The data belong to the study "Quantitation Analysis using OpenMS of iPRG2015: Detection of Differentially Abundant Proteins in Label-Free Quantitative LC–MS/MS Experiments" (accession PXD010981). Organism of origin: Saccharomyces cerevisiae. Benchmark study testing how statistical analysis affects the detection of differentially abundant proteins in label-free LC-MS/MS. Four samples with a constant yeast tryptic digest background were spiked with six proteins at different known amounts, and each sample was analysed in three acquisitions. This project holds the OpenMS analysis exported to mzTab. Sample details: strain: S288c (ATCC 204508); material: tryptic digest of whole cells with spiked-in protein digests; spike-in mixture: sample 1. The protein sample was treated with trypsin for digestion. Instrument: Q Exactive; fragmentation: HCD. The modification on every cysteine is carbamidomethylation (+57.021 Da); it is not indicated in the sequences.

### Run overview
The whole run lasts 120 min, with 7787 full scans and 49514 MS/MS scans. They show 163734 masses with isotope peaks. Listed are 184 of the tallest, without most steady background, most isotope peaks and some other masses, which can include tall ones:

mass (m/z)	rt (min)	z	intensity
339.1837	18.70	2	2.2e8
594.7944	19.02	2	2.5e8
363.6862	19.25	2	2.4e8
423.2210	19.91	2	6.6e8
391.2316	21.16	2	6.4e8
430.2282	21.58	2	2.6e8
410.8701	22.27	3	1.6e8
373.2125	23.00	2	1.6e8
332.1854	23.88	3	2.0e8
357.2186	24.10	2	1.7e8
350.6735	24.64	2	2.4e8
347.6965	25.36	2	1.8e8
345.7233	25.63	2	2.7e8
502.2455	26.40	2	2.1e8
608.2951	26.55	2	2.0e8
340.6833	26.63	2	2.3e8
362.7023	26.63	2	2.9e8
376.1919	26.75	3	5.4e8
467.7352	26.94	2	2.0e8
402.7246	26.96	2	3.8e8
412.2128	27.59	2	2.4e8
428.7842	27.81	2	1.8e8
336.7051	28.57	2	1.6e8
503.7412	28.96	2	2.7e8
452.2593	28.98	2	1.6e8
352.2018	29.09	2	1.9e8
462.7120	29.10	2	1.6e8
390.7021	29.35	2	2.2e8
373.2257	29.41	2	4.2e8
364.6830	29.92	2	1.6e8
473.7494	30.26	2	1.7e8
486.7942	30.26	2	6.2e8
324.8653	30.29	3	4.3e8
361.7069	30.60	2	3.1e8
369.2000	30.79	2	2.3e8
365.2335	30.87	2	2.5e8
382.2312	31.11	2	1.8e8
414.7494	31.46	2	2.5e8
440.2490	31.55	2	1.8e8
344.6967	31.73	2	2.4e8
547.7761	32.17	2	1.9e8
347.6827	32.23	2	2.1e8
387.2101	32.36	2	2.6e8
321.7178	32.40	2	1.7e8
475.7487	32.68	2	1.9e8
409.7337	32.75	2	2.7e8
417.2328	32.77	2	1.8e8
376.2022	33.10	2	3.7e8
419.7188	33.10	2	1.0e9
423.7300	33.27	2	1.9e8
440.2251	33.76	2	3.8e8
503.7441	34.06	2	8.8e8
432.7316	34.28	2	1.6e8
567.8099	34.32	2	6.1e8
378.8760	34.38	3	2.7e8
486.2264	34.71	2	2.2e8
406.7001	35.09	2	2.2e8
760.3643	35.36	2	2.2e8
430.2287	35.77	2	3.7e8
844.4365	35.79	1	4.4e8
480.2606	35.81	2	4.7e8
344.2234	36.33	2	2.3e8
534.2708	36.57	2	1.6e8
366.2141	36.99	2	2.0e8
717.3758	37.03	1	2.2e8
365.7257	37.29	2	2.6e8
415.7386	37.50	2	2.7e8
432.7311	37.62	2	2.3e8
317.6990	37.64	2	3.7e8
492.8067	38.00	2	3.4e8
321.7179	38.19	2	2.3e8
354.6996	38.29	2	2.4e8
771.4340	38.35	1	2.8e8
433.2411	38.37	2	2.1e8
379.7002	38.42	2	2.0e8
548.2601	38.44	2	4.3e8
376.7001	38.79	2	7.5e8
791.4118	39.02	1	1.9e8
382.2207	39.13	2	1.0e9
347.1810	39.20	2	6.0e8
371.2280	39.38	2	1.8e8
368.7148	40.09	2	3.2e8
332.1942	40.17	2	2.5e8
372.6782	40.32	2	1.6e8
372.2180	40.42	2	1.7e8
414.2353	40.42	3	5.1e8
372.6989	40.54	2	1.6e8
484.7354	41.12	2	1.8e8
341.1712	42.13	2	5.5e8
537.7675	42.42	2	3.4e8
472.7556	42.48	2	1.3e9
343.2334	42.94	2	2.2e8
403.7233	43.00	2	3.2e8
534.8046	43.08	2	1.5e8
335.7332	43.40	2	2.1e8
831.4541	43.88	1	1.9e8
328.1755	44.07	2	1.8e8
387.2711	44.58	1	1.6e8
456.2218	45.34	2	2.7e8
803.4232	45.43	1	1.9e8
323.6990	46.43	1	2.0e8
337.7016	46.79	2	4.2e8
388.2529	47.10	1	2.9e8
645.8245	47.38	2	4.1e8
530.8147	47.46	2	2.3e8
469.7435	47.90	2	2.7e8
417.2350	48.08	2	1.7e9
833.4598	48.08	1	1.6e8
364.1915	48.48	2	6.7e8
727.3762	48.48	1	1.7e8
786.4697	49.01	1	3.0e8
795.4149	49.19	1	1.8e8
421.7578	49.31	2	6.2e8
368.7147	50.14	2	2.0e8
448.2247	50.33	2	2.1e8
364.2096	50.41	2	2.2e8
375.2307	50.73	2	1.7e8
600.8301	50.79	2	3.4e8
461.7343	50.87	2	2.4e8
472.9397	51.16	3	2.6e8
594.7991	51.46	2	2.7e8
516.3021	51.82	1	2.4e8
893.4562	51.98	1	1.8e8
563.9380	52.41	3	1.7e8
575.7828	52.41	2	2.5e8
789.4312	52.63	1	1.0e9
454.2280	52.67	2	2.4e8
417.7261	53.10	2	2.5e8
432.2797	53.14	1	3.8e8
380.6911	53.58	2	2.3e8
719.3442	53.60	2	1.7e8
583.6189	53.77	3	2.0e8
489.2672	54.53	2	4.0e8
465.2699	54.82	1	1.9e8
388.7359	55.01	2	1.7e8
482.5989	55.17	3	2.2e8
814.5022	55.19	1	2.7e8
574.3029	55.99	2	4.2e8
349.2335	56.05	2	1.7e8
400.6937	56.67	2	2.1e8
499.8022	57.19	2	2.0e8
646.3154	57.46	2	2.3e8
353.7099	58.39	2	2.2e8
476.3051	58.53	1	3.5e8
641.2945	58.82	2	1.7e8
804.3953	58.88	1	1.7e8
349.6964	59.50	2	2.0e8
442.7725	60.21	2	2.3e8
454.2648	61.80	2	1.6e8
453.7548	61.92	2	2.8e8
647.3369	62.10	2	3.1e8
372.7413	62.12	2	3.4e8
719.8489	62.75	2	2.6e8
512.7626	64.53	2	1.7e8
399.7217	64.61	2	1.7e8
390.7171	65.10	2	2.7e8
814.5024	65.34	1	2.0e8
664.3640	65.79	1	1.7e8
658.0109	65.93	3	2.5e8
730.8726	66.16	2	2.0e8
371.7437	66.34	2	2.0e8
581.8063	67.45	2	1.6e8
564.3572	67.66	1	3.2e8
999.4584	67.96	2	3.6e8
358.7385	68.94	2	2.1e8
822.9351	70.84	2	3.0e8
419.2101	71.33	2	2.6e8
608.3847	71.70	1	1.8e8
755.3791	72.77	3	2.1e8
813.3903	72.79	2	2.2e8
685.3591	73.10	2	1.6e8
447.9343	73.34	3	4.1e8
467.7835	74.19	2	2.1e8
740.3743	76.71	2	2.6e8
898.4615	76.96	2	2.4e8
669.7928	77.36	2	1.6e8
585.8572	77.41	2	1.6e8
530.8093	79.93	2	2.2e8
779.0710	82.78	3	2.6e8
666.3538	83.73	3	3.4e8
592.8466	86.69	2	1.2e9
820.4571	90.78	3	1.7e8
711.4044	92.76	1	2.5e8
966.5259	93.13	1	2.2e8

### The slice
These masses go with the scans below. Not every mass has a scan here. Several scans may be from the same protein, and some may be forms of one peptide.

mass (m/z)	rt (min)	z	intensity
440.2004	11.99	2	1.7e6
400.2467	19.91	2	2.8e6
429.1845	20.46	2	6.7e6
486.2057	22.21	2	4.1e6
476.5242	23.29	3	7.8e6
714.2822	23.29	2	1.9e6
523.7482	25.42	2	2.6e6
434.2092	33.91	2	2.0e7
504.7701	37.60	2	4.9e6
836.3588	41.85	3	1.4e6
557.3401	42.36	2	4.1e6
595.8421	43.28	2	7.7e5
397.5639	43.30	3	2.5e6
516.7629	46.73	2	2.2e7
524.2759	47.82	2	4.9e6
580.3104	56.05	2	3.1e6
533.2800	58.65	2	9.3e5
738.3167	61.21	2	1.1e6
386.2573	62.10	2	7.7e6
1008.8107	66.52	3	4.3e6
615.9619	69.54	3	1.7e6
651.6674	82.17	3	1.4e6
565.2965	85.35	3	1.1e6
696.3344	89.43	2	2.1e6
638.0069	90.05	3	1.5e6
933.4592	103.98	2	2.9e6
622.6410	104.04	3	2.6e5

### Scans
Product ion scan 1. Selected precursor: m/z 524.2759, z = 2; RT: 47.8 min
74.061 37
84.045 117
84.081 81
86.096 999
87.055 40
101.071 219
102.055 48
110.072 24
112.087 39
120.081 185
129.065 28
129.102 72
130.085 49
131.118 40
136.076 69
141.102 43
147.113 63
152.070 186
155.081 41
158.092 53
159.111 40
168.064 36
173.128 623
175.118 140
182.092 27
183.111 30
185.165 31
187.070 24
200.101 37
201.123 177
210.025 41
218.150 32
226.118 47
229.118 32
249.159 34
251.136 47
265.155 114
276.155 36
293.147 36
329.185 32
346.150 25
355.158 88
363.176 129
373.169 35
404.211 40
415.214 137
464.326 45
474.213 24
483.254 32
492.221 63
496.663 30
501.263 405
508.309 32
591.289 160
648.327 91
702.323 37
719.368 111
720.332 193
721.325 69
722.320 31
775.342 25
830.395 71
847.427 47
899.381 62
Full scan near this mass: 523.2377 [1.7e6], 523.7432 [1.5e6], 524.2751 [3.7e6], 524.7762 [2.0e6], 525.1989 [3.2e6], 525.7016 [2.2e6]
Candidate sequences:
#1 SLQAFPGAEK (prob. 99%)
Source protein: Myosin-5 (MYO5, Q04439)
Interpreted peaks: 86.096 = imm L/I, 173.128 = a2, 501.263 = y5, 101.071 = imm Q, 120.081 = imm F, 201.123 = b2, 415.214 = y8-H2O++, 84.045 = imm E-H2O, 719.368 = y7, 648.327 = y6, 355.158 = PGAE internal, 84.081 = imm K-NH3, 129.102 = y1-H2O, 830.395 = y8-NH3, 147.113 = y1, 130.085 = y1-NH3, 102.055 = imm E, 226.118 = PGA internal, 847.427 = y8, 251.136 = y5++, 155.081 = PG internal, 404.211 = y4, 200.101 = QA internal, 276.155 = y2, 483.254 = y5-H2O, 329.185 = b3, 183.111 = b2-H2O, 129.065 = GA internal

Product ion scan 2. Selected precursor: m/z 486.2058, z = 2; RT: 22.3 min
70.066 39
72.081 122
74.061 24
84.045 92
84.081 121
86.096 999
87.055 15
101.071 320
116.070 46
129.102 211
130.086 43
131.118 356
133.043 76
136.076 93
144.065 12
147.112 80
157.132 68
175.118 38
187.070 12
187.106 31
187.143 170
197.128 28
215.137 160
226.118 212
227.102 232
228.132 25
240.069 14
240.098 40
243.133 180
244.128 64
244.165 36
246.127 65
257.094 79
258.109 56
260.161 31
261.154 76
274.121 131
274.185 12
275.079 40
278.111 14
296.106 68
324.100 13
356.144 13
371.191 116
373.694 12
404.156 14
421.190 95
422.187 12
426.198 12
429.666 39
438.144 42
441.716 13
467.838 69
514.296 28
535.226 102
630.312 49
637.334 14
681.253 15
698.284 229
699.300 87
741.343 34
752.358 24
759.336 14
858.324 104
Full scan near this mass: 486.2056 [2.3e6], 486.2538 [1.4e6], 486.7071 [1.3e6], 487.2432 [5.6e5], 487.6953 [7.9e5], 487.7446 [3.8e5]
Candidate sequences:
#1 LCYNCNK (prob. 99%)
Source protein: Zinc finger protein GIS2 (GIS2, P53849)
Interpreted peaks: 86.096 = imm L/I, 698.284 = y5, 129.102 = y1-H2O, 274.121 = b2, 84.081 = imm K-NH3, 858.324 = y6, 535.226 = y4, 421.190 = y3, 136.076 = imm Y, 147.112 = y1, 261.154 = y2, 133.043 = imm C(cam), 246.127 = a2, 244.128 = y2-NH3, 130.086 = y1-NH3, 438.144 = CYN internal, 429.666 = y6++, 87.055 = imm N, 681.253 = y5-NH3, 404.156 = y3-NH3

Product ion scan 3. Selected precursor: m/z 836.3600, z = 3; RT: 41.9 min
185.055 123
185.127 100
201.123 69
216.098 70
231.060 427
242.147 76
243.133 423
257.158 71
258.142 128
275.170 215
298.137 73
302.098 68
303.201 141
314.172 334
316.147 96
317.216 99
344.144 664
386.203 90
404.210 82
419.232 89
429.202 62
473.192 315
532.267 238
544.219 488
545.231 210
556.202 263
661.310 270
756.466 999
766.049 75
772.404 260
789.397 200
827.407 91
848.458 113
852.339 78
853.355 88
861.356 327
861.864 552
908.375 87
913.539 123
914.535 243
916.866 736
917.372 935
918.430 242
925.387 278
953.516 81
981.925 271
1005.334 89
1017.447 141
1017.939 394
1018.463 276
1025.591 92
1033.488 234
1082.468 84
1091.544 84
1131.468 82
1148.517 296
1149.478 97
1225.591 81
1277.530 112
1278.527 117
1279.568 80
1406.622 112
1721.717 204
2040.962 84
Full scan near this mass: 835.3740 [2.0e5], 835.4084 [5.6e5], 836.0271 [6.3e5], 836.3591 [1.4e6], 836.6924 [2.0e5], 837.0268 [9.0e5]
Candidate sequences:
#1 DDLEAIQSNNEEDDEKEQEQK with an M+1 precursor (prob. 99%)
Source protein: Ubiquitin carboxyl-terminal hydrolase 1 (UBP1, P25037)
Interpreted peaks: 917.372 = y15-NH3++ isotope, 916.866 = y15-NH3++, 344.144 = b3, 861.864 = y14++ isotope, 544.219 = b5, 231.060 = b2, 243.133 = LE internal, 1017.939 = y17++ isotope, 314.172 = LEA internal, 861.356 = y14++, 473.192 = b4, 1148.517 = y9, 925.387 = y15++, 981.925 = y16++, 661.310 = y5, 532.267 = y4, 1033.488 = y8, 275.170 = y2, 1721.717 = y14, 789.397 = y6, 1017.447 = y17++, 258.142 = y2-NH3, 1278.527 = y10 isotope, 1277.530 = y10, 185.127 = AI internal, 316.147 = a3, 386.203 = y3-H2O, 1082.468 = b10-H2O, 404.210 = y3, 1131.468 = y9-NH3, 852.339 = y14-H2O++, 242.147 = IQ internal, 257.158 = y2-H2O, 216.098 = QS internal

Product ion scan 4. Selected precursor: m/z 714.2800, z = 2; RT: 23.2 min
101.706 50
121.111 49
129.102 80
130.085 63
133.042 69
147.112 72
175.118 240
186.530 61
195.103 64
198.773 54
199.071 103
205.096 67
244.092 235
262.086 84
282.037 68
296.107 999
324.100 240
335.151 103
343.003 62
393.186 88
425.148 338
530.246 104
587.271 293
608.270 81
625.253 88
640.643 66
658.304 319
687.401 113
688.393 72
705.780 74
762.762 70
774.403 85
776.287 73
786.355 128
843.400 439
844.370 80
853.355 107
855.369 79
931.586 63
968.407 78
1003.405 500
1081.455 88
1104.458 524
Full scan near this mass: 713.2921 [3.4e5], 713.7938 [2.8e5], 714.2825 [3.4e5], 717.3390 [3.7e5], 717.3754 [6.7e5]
Candidate sequences:
#1 CYTCGQAGHMSR (prob. 99%)
Source protein: Zinc finger protein GIS2 (GIS2, P53849)
Interpreted peaks: 296.107 = a2, 1104.458 = y10, 1003.405 = y9, 843.400 = y8, 425.148 = b3, 658.304 = y6, 587.271 = y5, 175.118 = y1, 324.100 = b2, 786.355 = y7, 530.246 = y4, 625.253 = y11-H2O++, 393.186 = y3, 262.086 = TC internal, 705.780 = precursor-NH3++, 133.042 = a1

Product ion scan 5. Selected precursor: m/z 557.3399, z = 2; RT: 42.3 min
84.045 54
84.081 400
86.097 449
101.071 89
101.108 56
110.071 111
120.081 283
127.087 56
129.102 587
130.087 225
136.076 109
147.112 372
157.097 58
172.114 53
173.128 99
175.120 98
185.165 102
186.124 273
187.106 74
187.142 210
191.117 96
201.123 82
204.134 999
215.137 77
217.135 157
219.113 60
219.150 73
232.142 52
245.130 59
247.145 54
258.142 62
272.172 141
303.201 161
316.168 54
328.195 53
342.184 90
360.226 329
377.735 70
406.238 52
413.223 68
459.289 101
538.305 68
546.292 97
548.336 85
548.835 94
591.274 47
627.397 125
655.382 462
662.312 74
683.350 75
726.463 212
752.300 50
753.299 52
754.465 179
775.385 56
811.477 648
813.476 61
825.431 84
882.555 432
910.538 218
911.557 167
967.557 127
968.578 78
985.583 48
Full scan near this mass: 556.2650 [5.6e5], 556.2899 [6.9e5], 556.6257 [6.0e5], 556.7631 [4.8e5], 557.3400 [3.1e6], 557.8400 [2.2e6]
Candidate sequences: not identified

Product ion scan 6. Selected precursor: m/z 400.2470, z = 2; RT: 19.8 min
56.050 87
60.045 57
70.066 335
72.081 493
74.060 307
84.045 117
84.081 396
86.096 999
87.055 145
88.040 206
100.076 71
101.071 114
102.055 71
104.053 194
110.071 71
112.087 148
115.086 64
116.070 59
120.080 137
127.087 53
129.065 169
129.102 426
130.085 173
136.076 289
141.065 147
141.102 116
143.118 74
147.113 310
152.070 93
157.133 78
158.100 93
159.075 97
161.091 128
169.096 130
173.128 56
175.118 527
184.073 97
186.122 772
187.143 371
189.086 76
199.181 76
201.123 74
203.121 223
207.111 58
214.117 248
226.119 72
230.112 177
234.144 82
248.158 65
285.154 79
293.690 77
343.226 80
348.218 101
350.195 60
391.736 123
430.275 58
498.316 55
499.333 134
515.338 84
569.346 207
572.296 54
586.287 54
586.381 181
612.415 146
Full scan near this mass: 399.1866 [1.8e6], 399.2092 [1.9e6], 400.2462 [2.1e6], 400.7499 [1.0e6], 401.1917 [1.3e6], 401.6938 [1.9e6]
Candidate sequences:
#1 NVAALRR (prob. 95%)
Source protein: Ubiquitin domain-containing protein DSK2 (DSK2, P48510)
Interpreted peaks: 86.096 = imm L/I, 186.122 = a2, 175.118 = y1, 72.081 = imm V, 214.117 = b2, 569.346 = y5-NH3, 112.087 = imm R-NH3, 87.055 = a1, 391.736 = precursor-NH3++, 515.338 = y4, 343.226 = y6++, 285.154 = b3, 293.690 = y5++, 498.316 = y4-NH3

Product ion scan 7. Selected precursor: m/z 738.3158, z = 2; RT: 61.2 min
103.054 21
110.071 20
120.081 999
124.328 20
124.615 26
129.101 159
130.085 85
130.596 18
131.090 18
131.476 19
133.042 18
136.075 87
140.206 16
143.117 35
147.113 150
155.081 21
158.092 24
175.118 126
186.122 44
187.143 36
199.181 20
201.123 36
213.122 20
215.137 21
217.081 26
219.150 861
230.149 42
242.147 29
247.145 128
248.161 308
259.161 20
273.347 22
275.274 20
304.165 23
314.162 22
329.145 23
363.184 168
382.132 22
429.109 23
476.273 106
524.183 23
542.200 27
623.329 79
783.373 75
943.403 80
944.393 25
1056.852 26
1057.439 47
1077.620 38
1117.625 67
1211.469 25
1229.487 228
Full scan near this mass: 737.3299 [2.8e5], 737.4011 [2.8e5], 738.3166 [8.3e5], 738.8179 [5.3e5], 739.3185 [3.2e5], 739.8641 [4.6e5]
Candidate sequences:
#1 FVGDNCCFIDTK (prob. 99%)
Source protein: Thiamine pyrophosphokinase (THI80, P35202)
Interpreted peaks: 120.081 = imm F, 219.150 = a2, 248.161 = y2, 1229.487 = y10, 363.184 = y3, 129.101 = y1-H2O, 147.113 = y1, 247.145 = b2, 476.273 = y4, 130.085 = y1-NH3, 943.403 = y7, 623.329 = y5, 783.373 = y6, 1057.439 = y8, 230.149 = y2-H2O, 217.081 = DT internal, 1211.469 = b10-NH3, 304.165 = b3, 133.042 = imm C(cam), 131.090 = y1-NH3 isotope

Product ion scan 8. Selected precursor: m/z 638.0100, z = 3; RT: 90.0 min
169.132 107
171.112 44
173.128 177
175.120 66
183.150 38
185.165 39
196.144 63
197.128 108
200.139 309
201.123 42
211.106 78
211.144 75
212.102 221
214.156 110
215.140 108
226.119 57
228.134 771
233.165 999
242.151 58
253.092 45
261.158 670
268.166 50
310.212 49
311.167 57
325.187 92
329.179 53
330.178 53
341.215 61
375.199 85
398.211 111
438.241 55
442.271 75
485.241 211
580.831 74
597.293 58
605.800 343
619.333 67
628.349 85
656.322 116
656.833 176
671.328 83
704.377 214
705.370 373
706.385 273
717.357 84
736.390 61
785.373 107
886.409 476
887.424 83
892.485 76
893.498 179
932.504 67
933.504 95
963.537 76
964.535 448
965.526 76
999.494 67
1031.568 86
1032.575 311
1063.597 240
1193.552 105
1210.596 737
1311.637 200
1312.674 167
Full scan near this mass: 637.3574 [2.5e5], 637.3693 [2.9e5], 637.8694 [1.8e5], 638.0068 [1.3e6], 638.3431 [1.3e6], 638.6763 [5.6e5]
Candidate sequences:
#1 IFLNITPNITNWSHNK (prob. 90%)
Source protein: Trafficking protein particle complex subunit BET3 (BET3, P36149)
Interpreted peaks: 233.165 = a2, 1210.596 = y10, 261.158 = b2, 886.409 = y7, 605.800 = y10++, 485.241 = y4, 1311.637 = y11, 656.322 = y11++, 398.211 = y3, 785.373 = y6, 1193.552 = y10-NH3, 325.187 = PNI internal, 375.199 = FLN internal, 671.328 = y5, 999.494 = y8, 341.215 = LNI internal, 597.293 = y10-NH3++, 311.167 = NIT-H2O internal, 329.179 = NIT internal

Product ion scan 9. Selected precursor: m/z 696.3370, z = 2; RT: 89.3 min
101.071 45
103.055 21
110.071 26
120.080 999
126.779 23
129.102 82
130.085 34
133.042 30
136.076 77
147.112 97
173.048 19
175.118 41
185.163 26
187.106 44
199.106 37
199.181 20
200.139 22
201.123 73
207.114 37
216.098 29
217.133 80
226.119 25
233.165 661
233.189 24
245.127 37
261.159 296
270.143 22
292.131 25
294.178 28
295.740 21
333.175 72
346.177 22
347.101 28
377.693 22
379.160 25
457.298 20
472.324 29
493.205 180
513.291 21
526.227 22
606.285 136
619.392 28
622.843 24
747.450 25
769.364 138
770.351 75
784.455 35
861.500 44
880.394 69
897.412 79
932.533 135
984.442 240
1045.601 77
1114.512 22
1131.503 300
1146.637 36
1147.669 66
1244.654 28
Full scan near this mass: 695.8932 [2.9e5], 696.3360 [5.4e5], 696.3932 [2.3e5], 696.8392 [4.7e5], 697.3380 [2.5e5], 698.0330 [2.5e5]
Candidate sequences:
#1 FLFSQYLCGEK (prob. 99%)
Source protein: Altered inheritance of mitochondria protein 18, mitochondrial (AIM18, P38884)
Interpreted peaks: 120.080 = imm F, 233.165 = a2, 1131.503 = y9, 261.159 = b2, 984.442 = y8, 493.205 = y4, 769.364 = y6, 606.285 = y5, 147.112 = y1, 129.102 = y1-H2O, 897.412 = y7, 136.076 = imm Y, 333.175 = y3, 880.394 = y7-NH3, 101.071 = imm Q, 130.085 = y1-NH3, 133.042 = imm C(cam), 216.098 = SQ internal, 347.101 = CGE internal, 379.160 = SQY internal, 292.131 = QY internal, 526.227 = FSQY internal

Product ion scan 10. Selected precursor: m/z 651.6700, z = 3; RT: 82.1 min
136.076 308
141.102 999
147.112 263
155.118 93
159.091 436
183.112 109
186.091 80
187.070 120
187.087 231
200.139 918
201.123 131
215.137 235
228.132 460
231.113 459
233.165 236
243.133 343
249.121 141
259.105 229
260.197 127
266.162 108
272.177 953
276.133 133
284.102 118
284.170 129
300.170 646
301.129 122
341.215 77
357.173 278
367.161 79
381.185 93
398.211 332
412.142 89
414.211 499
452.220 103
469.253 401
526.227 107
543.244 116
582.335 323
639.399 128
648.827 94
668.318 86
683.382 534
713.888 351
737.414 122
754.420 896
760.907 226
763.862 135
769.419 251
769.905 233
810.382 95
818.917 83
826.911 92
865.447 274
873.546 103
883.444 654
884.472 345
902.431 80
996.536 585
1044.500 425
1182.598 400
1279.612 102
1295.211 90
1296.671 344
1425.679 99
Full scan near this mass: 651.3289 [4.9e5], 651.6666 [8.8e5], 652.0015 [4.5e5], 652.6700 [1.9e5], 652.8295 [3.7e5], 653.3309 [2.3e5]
Candidate sequences: unknown

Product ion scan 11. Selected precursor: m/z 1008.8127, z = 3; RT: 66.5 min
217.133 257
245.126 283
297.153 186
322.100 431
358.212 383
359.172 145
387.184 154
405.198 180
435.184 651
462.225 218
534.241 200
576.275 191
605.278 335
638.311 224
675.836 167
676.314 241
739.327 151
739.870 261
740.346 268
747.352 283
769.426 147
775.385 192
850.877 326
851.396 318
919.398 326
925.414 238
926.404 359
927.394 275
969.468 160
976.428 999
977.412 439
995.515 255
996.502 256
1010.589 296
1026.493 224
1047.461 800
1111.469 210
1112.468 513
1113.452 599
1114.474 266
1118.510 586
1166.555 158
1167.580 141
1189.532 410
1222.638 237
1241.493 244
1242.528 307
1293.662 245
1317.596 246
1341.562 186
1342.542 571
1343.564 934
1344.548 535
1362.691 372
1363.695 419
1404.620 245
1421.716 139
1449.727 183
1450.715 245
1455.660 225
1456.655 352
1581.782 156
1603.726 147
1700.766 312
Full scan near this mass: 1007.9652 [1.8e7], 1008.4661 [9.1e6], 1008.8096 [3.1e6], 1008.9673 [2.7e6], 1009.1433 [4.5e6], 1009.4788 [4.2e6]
Candidate sequences:
#1 EILSGFHNAGPVAGAGAASGAAAAGGDAAAEEEK (prob. 99%)
Source protein: Large ribosomal subunit protein P1B (RPP1B, P10622)
Interpreted peaks: 976.428 = y10, 1047.461 = y11, 1118.510 = y12, 1189.532 = y13, 605.278 = y5, 919.398 = y9, 747.352 = y7, 739.870 = b16++, 1317.596 = y15, 1293.662 = b13, 1404.620 = y16, 676.314 = y6, 1222.638 = b12, 1026.493 = b10, 534.241 = y4, 775.385 = b17++, 405.198 = y3, 675.836 = b14++, 969.468 = b9, 1166.555 = b28-NH3++, 387.184 = y3-H2O, 1603.726 = y19, 1421.716 = b15

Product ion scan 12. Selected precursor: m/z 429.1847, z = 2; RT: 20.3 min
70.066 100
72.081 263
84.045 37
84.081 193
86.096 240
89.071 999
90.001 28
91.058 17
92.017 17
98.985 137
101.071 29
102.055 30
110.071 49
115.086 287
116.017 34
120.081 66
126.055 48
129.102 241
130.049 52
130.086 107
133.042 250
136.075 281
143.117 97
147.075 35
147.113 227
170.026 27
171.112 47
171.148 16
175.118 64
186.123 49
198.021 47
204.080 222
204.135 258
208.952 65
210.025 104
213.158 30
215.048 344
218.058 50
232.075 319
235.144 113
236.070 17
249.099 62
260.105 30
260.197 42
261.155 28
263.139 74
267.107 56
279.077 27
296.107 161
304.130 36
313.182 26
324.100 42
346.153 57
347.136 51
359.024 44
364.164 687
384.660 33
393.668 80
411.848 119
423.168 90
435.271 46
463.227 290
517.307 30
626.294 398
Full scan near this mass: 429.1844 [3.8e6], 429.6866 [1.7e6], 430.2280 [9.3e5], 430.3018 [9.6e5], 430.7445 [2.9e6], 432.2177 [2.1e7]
Candidate sequences:
#1 ACYVCGK (prob. 99%)
Source protein: Zinc finger protein GIS2 (GIS2, P53849)
Interpreted peaks: 364.164 = y3, 626.294 = y5, 232.075 = b2, 463.227 = y4, 136.075 = imm Y, 72.081 = imm V, 204.135 = y2, 133.042 = imm C(cam), 129.102 = y1-H2O, 147.113 = y1, 204.080 = a2, 84.081 = imm K-NH3, 130.086 = y1-NH3, 423.168 = CYV internal, 393.668 = y6++, 346.153 = y3-H2O, 347.136 = y3-NH3, 186.123 = y2-H2O

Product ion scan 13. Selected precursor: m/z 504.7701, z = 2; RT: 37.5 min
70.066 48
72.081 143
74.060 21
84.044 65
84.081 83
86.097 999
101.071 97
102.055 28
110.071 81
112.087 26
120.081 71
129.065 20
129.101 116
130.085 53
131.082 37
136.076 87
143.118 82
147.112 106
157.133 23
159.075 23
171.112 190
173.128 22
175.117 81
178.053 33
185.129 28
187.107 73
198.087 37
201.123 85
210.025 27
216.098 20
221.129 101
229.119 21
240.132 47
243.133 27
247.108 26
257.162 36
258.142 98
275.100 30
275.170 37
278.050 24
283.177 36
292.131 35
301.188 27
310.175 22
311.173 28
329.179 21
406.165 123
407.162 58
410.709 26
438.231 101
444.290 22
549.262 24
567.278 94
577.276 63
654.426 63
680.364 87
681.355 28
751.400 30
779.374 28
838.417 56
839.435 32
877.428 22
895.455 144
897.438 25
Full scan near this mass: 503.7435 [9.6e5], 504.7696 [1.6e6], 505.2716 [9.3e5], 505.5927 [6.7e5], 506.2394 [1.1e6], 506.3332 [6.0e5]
Candidate sequences:
#1 IGSAIEYQK (prob. 99%)
Source protein: Myosin-5 (MYO5, Q04439)
Interpreted peaks: 86.097 = imm L/I, 171.112 = b2, 895.455 = y8, 129.101 = y1-H2O, 147.112 = y1, 438.231 = y3, 258.142 = b3, 101.071 = imm Q, 567.278 = y4, 680.364 = y5, 136.076 = imm Y, 84.081 = imm K-NH3, 143.118 = a2, 84.044 = imm E-H2O, 838.417 = y7, 130.085 = y1-NH3, 240.132 = b3-H2O, 198.087 = GSA-H2O internal, 131.082 = SA-CO internal, 275.170 = y2, 257.162 = y2-H2O, 751.400 = y6, 185.129 = AI internal, 311.173 = b4-H2O, 102.055 = imm E, 301.188 = a4, 243.133 = IE internal, 410.709 = y7-H2O++, 549.262 = y4-H2O, 157.133 = AI-CO internal, 159.075 = SA internal, 877.428 = y8-H2O, 329.179 = b4, 216.098 = GSA internal

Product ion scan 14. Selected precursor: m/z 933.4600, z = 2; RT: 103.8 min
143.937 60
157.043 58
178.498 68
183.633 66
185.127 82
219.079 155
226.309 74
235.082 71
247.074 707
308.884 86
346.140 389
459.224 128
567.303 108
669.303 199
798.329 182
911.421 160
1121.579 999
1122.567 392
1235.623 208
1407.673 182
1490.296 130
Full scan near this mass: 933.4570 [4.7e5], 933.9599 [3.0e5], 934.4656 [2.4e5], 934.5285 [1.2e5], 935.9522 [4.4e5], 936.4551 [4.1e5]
Candidate sequences:
#1 DMVLATNPLLESFGCAK (prob. 99%)
Source protein: Myosin-5 (MYO5, Q04439) (or a close relative)
Interpreted peaks: 1121.579 = y10, 247.074 = b2, 346.140 = b3, 1235.623 = y11, 669.303 = y6, 1407.673 = y13, 798.329 = y7, 911.421 = y8, 219.079 = a2, 459.224 = b4, 185.127 = LA internal

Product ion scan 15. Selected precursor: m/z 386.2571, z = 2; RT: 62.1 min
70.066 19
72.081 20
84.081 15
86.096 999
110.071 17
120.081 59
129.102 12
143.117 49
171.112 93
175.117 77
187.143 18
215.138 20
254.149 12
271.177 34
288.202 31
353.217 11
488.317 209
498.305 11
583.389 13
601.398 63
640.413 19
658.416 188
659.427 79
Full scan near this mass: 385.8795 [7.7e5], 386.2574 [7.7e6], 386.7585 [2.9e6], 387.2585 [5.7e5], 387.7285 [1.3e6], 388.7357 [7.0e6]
Candidate sequences:
#1 LGLTVIR (prob. 85%)
Source protein: LSM complex subunit LSM7 (LSM7, P53905)
Interpreted peaks: 86.096 = imm L/I, 488.317 = y4, 658.416 = y6, 171.112 = b2, 175.117 = y1, 601.398 = y5, 143.117 = a2, 271.177 = y2-NH3, 288.202 = y2, 72.081 = imm V, 215.138 = LT internal, 640.413 = y6-H2O, 187.143 = LT-CO internal, 583.389 = y5-H2O

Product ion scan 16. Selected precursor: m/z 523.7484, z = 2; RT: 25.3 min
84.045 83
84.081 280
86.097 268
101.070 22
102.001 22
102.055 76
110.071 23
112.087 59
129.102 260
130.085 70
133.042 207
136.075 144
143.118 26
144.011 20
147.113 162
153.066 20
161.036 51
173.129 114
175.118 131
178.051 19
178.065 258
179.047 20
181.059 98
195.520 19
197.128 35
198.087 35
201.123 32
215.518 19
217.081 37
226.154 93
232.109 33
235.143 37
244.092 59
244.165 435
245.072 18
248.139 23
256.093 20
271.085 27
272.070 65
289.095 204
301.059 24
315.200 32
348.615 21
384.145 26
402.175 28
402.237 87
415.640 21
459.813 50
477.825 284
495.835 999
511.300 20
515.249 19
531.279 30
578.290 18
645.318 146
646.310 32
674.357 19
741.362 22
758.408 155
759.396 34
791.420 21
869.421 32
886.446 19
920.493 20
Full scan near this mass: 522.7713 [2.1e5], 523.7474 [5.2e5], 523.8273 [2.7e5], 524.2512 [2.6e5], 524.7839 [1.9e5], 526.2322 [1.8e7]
Candidate sequences:
#1 CQINESAPK (prob. 99%)
Source protein: Myosin-5 (MYO5, Q04439)
Interpreted peaks: 244.165 = y2, 84.081 = imm K-NH3, 86.097 = imm L/I, 129.102 = y1-H2O, 133.042 = a1, 289.095 = b2, 147.113 = y1, 758.408 = y7, 645.318 = y6, 226.154 = y2-H2O, 402.237 = y4, 84.045 = imm E-H2O, 102.055 = imm E, 130.085 = y1-NH3, 272.070 = b2-NH3, 315.200 = y3, 869.421 = y8-NH3, 531.279 = y5, 402.175 = b3, 271.085 = b2-H2O, 101.070 = imm Q, 886.446 = y8

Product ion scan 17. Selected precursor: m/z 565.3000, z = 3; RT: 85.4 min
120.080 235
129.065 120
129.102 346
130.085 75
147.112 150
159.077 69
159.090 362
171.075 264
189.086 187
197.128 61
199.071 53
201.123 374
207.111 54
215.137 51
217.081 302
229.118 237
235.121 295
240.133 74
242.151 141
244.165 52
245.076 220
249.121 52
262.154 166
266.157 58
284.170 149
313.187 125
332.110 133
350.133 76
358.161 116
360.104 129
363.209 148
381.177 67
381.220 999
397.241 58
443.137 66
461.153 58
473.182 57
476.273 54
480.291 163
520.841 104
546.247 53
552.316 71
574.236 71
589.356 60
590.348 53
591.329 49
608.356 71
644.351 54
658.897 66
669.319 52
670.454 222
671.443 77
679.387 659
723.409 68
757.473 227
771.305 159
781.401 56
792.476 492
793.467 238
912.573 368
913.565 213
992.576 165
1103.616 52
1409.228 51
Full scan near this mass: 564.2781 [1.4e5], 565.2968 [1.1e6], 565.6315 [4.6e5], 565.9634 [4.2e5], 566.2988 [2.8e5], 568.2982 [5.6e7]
Candidate sequences:
#1 TDDELQSLLAQVPHK (prob. 90%)
Source protein: Chromatin assembly factor 1 subunit A (RLF2, Q12495)
Interpreted peaks: 381.220 = y3, 679.387 = y6, 792.476 = y7, 201.123 = SL internal, 129.102 = y1-H2O, 217.081 = b2, 245.076 = DE internal, 189.086 = a2, 992.576 = y9, 480.291 = y4, 771.305 = b7-H2O, 147.112 = y1, 284.170 = y2, 242.151 = LQ internal, 332.110 = b3, 360.104 = DDE internal, 313.187 = LAQ internal, 358.161 = DEL internal, 130.085 = y1-NH3, 552.316 = y10-NH3++, 574.236 = b5, 608.356 = y5, 443.137 = b4-H2O, 197.128 = VP internal, 461.153 = b4, 199.071 = b2-H2O, 1103.616 = y10-NH3, 591.329 = y5-NH3

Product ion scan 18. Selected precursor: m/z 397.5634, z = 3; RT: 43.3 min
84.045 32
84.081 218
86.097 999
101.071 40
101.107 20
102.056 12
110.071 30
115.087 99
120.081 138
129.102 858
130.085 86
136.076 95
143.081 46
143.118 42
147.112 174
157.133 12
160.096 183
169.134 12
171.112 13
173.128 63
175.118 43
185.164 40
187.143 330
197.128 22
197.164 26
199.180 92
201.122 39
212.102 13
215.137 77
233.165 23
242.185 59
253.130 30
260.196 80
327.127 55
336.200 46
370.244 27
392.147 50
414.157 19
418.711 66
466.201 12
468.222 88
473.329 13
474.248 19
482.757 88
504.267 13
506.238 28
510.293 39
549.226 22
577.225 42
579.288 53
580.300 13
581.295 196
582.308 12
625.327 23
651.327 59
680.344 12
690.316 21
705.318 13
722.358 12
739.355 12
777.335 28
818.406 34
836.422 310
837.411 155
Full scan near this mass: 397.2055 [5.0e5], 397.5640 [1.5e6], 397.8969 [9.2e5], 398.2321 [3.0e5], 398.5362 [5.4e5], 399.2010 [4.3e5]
Candidate sequences:
#1 IIKPNDSYIK (prob. 99%)
Source protein: Serine/threonine-protein phosphatase 2B catalytic subunit A1 (CNA1, P23287)
Interpreted peaks: 86.097 = imm L/I, 129.102 = y1-H2O, 836.422 = y7, 84.081 = imm K-NH3, 147.112 = y1, 136.076 = imm Y, 199.180 = a2, 482.757 = y8++, 130.085 = y1-NH3, 260.196 = y2, 418.711 = y7++, 242.185 = y2-H2O, 327.127 = PND internal, 577.225 = PNDSY internal, 510.293 = y4, 818.406 = y7-H2O, 625.327 = y5, 101.107 = imm K, 474.248 = y8-NH3++, 739.355 = y6, 169.134 = b3-H2O++

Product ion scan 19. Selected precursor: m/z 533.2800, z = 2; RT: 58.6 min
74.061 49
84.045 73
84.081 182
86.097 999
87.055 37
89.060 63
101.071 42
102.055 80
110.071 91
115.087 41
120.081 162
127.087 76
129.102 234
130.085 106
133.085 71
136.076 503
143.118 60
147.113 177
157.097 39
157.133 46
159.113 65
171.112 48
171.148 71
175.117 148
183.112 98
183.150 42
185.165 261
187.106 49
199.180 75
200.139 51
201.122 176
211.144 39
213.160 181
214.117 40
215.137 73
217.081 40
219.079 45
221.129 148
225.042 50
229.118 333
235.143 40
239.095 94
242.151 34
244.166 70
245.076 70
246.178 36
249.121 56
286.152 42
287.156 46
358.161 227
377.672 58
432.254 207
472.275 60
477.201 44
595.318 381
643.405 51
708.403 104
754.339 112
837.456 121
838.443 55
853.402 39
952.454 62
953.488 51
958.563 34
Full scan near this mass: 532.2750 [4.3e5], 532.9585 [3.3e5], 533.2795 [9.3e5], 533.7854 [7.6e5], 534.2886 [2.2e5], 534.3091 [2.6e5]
Candidate sequences:
#1 LDEIYGSLR (prob. 99%)
Source protein: Conserved oligomeric Golgi complex subunit 2 (COG2, P53271)
Interpreted peaks: 86.097 = imm L/I, 136.076 = imm Y, 595.318 = y5, 229.118 = b2, 358.161 = b3, 432.254 = y4, 201.122 = a2, 175.117 = y1, 837.456 = y7, 708.403 = y6, 102.055 = imm E, 84.045 = imm E-H2O, 245.076 = DE internal, 217.081 = DE-CO internal

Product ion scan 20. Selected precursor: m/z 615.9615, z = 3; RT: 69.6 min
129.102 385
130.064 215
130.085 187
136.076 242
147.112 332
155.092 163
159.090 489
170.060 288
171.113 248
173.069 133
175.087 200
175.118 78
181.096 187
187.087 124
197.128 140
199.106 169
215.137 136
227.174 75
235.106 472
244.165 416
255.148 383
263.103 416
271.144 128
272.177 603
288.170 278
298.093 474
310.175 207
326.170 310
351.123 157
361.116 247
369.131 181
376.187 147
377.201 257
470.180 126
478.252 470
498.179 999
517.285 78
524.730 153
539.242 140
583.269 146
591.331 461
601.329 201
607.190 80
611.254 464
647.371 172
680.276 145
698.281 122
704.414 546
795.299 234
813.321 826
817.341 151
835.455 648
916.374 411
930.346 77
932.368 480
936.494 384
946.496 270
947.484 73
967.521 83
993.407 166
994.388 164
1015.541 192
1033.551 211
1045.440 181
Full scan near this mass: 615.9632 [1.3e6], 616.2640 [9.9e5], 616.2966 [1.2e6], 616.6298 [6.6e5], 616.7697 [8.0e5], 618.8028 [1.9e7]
Candidate sequences:
#1 HCAEISDPTMLLTTEK (prob. 99%)
Source protein: Sideroflexin FSF1 (FSF1, Q12029)
Interpreted peaks: 498.179 = b4, 813.321 = b7, 835.455 = y7, 704.414 = y6, 298.093 = b2, 478.252 = y4, 611.254 = b5, 591.331 = y5, 129.102 = y1-H2O, 936.494 = y8, 147.112 = y1, 377.201 = y3, 171.113 = PT-CO internal, 361.116 = CAE internal, 795.299 = b7-H2O, 1033.551 = y9, 1015.541 = y9-H2O, 130.085 = y1-NH3, 181.096 = PT-H2O internal, 369.131 = b3, 199.106 = PT internal, 993.407 = b9-H2O, 351.123 = b3-H2O, 680.276 = b6-H2O, 197.128 = LT-H2O internal, 215.137 = LT internal, 470.180 = a4, 698.281 = b6, 517.285 = y9++, 227.174 = LL internal

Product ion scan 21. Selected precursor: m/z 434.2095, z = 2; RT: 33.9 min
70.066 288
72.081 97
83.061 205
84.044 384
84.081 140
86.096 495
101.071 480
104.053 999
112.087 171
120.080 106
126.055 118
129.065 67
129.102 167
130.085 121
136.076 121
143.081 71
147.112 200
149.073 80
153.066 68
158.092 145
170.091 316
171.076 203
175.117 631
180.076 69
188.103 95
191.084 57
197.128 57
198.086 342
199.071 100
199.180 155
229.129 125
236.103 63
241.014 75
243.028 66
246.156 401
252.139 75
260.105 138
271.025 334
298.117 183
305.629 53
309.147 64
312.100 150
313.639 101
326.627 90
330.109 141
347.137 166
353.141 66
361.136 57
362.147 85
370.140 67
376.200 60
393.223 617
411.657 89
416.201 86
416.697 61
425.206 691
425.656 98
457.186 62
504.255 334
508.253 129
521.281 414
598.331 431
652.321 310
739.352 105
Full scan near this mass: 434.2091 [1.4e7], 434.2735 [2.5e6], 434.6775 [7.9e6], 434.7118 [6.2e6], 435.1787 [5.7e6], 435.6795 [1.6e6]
Candidate sequences:
#1 QSMQFAR (prob. 99%)
Source protein: Ubiquitin domain-containing protein DSK2 (DSK2, P48510)
Interpreted peaks: 104.053 = imm M, 425.206 = precursor-H2O++, 175.117 = y1, 393.223 = y3, 101.071 = a1, 521.281 = y4, 246.156 = y2, 84.044 = imm Q-NH3, 198.086 = b2-H2O, 504.255 = y4-NH3, 652.321 = y5, 112.087 = imm R-NH3, 347.137 = b3, 158.092 = y1-NH3, 330.109 = b3-NH3, 260.105 = MQ internal, 229.129 = y2-NH3, 120.080 = imm F, 739.352 = y6, 199.071 = b2-NH3, 188.103 = a2, 457.186 = b4-H2O, 376.200 = y3-NH3

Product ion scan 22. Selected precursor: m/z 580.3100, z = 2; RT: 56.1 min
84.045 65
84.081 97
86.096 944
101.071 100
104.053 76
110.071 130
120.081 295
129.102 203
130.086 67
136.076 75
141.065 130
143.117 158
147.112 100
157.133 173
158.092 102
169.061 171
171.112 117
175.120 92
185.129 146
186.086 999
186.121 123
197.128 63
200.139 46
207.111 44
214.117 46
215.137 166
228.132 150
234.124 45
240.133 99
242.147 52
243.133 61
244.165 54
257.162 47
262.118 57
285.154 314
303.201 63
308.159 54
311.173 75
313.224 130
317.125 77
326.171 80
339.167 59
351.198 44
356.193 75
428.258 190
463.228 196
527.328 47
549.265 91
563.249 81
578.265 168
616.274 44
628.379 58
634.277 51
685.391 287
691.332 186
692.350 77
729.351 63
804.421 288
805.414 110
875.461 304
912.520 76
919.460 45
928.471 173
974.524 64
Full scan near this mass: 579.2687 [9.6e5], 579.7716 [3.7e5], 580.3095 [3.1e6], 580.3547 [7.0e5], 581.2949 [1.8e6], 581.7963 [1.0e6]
Candidate sequences:
#1 ANVALIDCGVK (prob. 99%)
Source protein: Carbamoyl phosphate synthase arginine-specific small chain (CPA1, P07258)
Interpreted peaks: 186.086 = b2, 86.096 = imm L/I, 285.154 = b3, 875.461 = y8, 804.421 = y7, 129.102 = y1-H2O, 463.228 = y4, 691.332 = y6, 157.133 = AL-CO internal, 169.061 = b2-NH3, 578.265 = y5, 143.117 = VA-CO internal, 185.129 = AL internal, 186.121 = NV-CO internal, 171.112 = VA internal, 158.092 = a2, 147.112 = y1, 84.081 = imm K-NH3, 317.125 = CGV internal, 356.193 = b4, 130.086 = y1-NH3, 974.524 = y9, 303.201 = y3, 339.167 = b4-NH3, 257.162 = a3, 214.117 = NV internal

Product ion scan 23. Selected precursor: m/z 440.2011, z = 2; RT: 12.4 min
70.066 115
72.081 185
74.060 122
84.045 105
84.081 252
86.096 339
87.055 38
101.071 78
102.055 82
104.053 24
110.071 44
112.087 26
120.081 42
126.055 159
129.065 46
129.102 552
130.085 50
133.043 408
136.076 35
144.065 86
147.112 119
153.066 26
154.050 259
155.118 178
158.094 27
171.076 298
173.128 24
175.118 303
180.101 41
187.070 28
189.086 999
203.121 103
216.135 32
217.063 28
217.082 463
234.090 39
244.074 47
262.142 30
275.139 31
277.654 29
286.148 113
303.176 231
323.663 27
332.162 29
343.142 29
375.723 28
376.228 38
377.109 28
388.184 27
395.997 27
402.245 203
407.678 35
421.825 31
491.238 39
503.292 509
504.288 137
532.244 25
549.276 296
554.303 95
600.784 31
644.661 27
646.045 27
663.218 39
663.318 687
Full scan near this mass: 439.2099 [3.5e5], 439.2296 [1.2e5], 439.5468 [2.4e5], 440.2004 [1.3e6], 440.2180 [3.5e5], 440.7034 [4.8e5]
Candidate sequences:
#1 SECTVQR (prob. 99%)
Source protein: Zinc finger protein GIS2 (GIS2, P53849)
Interpreted peaks: 189.086 = a2, 663.318 = y5, 503.292 = y4, 217.082 = b2, 133.043 = imm C(cam), 175.118 = y1, 303.176 = y2, 402.245 = y3, 72.081 = imm V, 74.060 = imm T, 286.148 = y2-NH3, 84.045 = imm E-H2O, 102.055 = imm E, 101.071 = imm Q, 332.162 = y5++, 377.109 = b3, 158.094 = y1-NH3, 112.087 = imm R-NH3

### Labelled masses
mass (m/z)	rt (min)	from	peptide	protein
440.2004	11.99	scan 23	SECTVQR	GIS2
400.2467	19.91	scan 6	NVAALRR	DSK2
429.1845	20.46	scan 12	ACYVCGK	GIS2
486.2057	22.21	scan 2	LCYNCNK	GIS2
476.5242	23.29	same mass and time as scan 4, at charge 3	CYTCGQAGHMSR	GIS2
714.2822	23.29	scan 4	CYTCGQAGHMSR	GIS2
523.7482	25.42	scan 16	CQINESAPK	MYO5
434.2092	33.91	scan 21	QSMQFAR	DSK2
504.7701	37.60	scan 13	IGSAIEYQK	MYO5
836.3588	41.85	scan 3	DDLEAIQSNNEEDDEKEQEQK with an M+1 precursor	UBP1
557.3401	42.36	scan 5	unknown	-
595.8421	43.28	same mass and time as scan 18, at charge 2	IIKPNDSYIK	CNA1
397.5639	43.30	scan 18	IIKPNDSYIK	CNA1
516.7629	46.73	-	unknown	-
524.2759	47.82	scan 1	SLQAFPGAEK	MYO5
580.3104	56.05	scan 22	ANVALIDCGVK	CPA1
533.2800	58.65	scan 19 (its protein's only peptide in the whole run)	LDEIYGSLR	COG2 (rests on one peptide)
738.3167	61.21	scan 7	FVGDNCCFIDTK	THI80
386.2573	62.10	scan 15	LGLTVIR	LSM7
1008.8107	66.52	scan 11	EILSGFHNAGPVAGAGAASGAAAAGGDAAAEEEK	RPP1B
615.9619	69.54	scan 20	HCAEISDPTMLLTTEK	FSF1
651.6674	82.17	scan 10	unknown	-
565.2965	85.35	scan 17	TDDELQSLLAQVPHK	RLF2
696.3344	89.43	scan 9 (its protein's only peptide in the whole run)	FLFSQYLCGEK	AIM18 (rests on one peptide)
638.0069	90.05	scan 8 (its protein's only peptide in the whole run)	IFLNITPNITNWSHNK	BET3 (rests on one peptide)
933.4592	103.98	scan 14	DMVLATNPLLESFGCAK	MYO5 (or a close relative)
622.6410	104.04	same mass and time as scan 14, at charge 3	DMVLATNPLLESFGCAK	MYO5 (or a close relative)

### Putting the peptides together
- Scans 1, 13, 14 and 16: 4 peptides of Myosin-5 (MYO5, Q04439). These scans cover residues 162-178, 394-403, 917-925 and 935-943 of its 1219 residues. 1 of the peptides could also come from a close relative.
- Scans 2, 4, 12 and 23: 4 peptides of Zinc finger protein GIS2 (GIS2, P53849). These scans cover residues 5-11, 24-30, 60-66 and 118-129 of its 153 residues.
- Scans 6 and 21: 2 peptides of Ubiquitin domain-containing protein DSK2 (DSK2, P48510). These scans cover residues 212-218 and 350-356 of its 373 residues.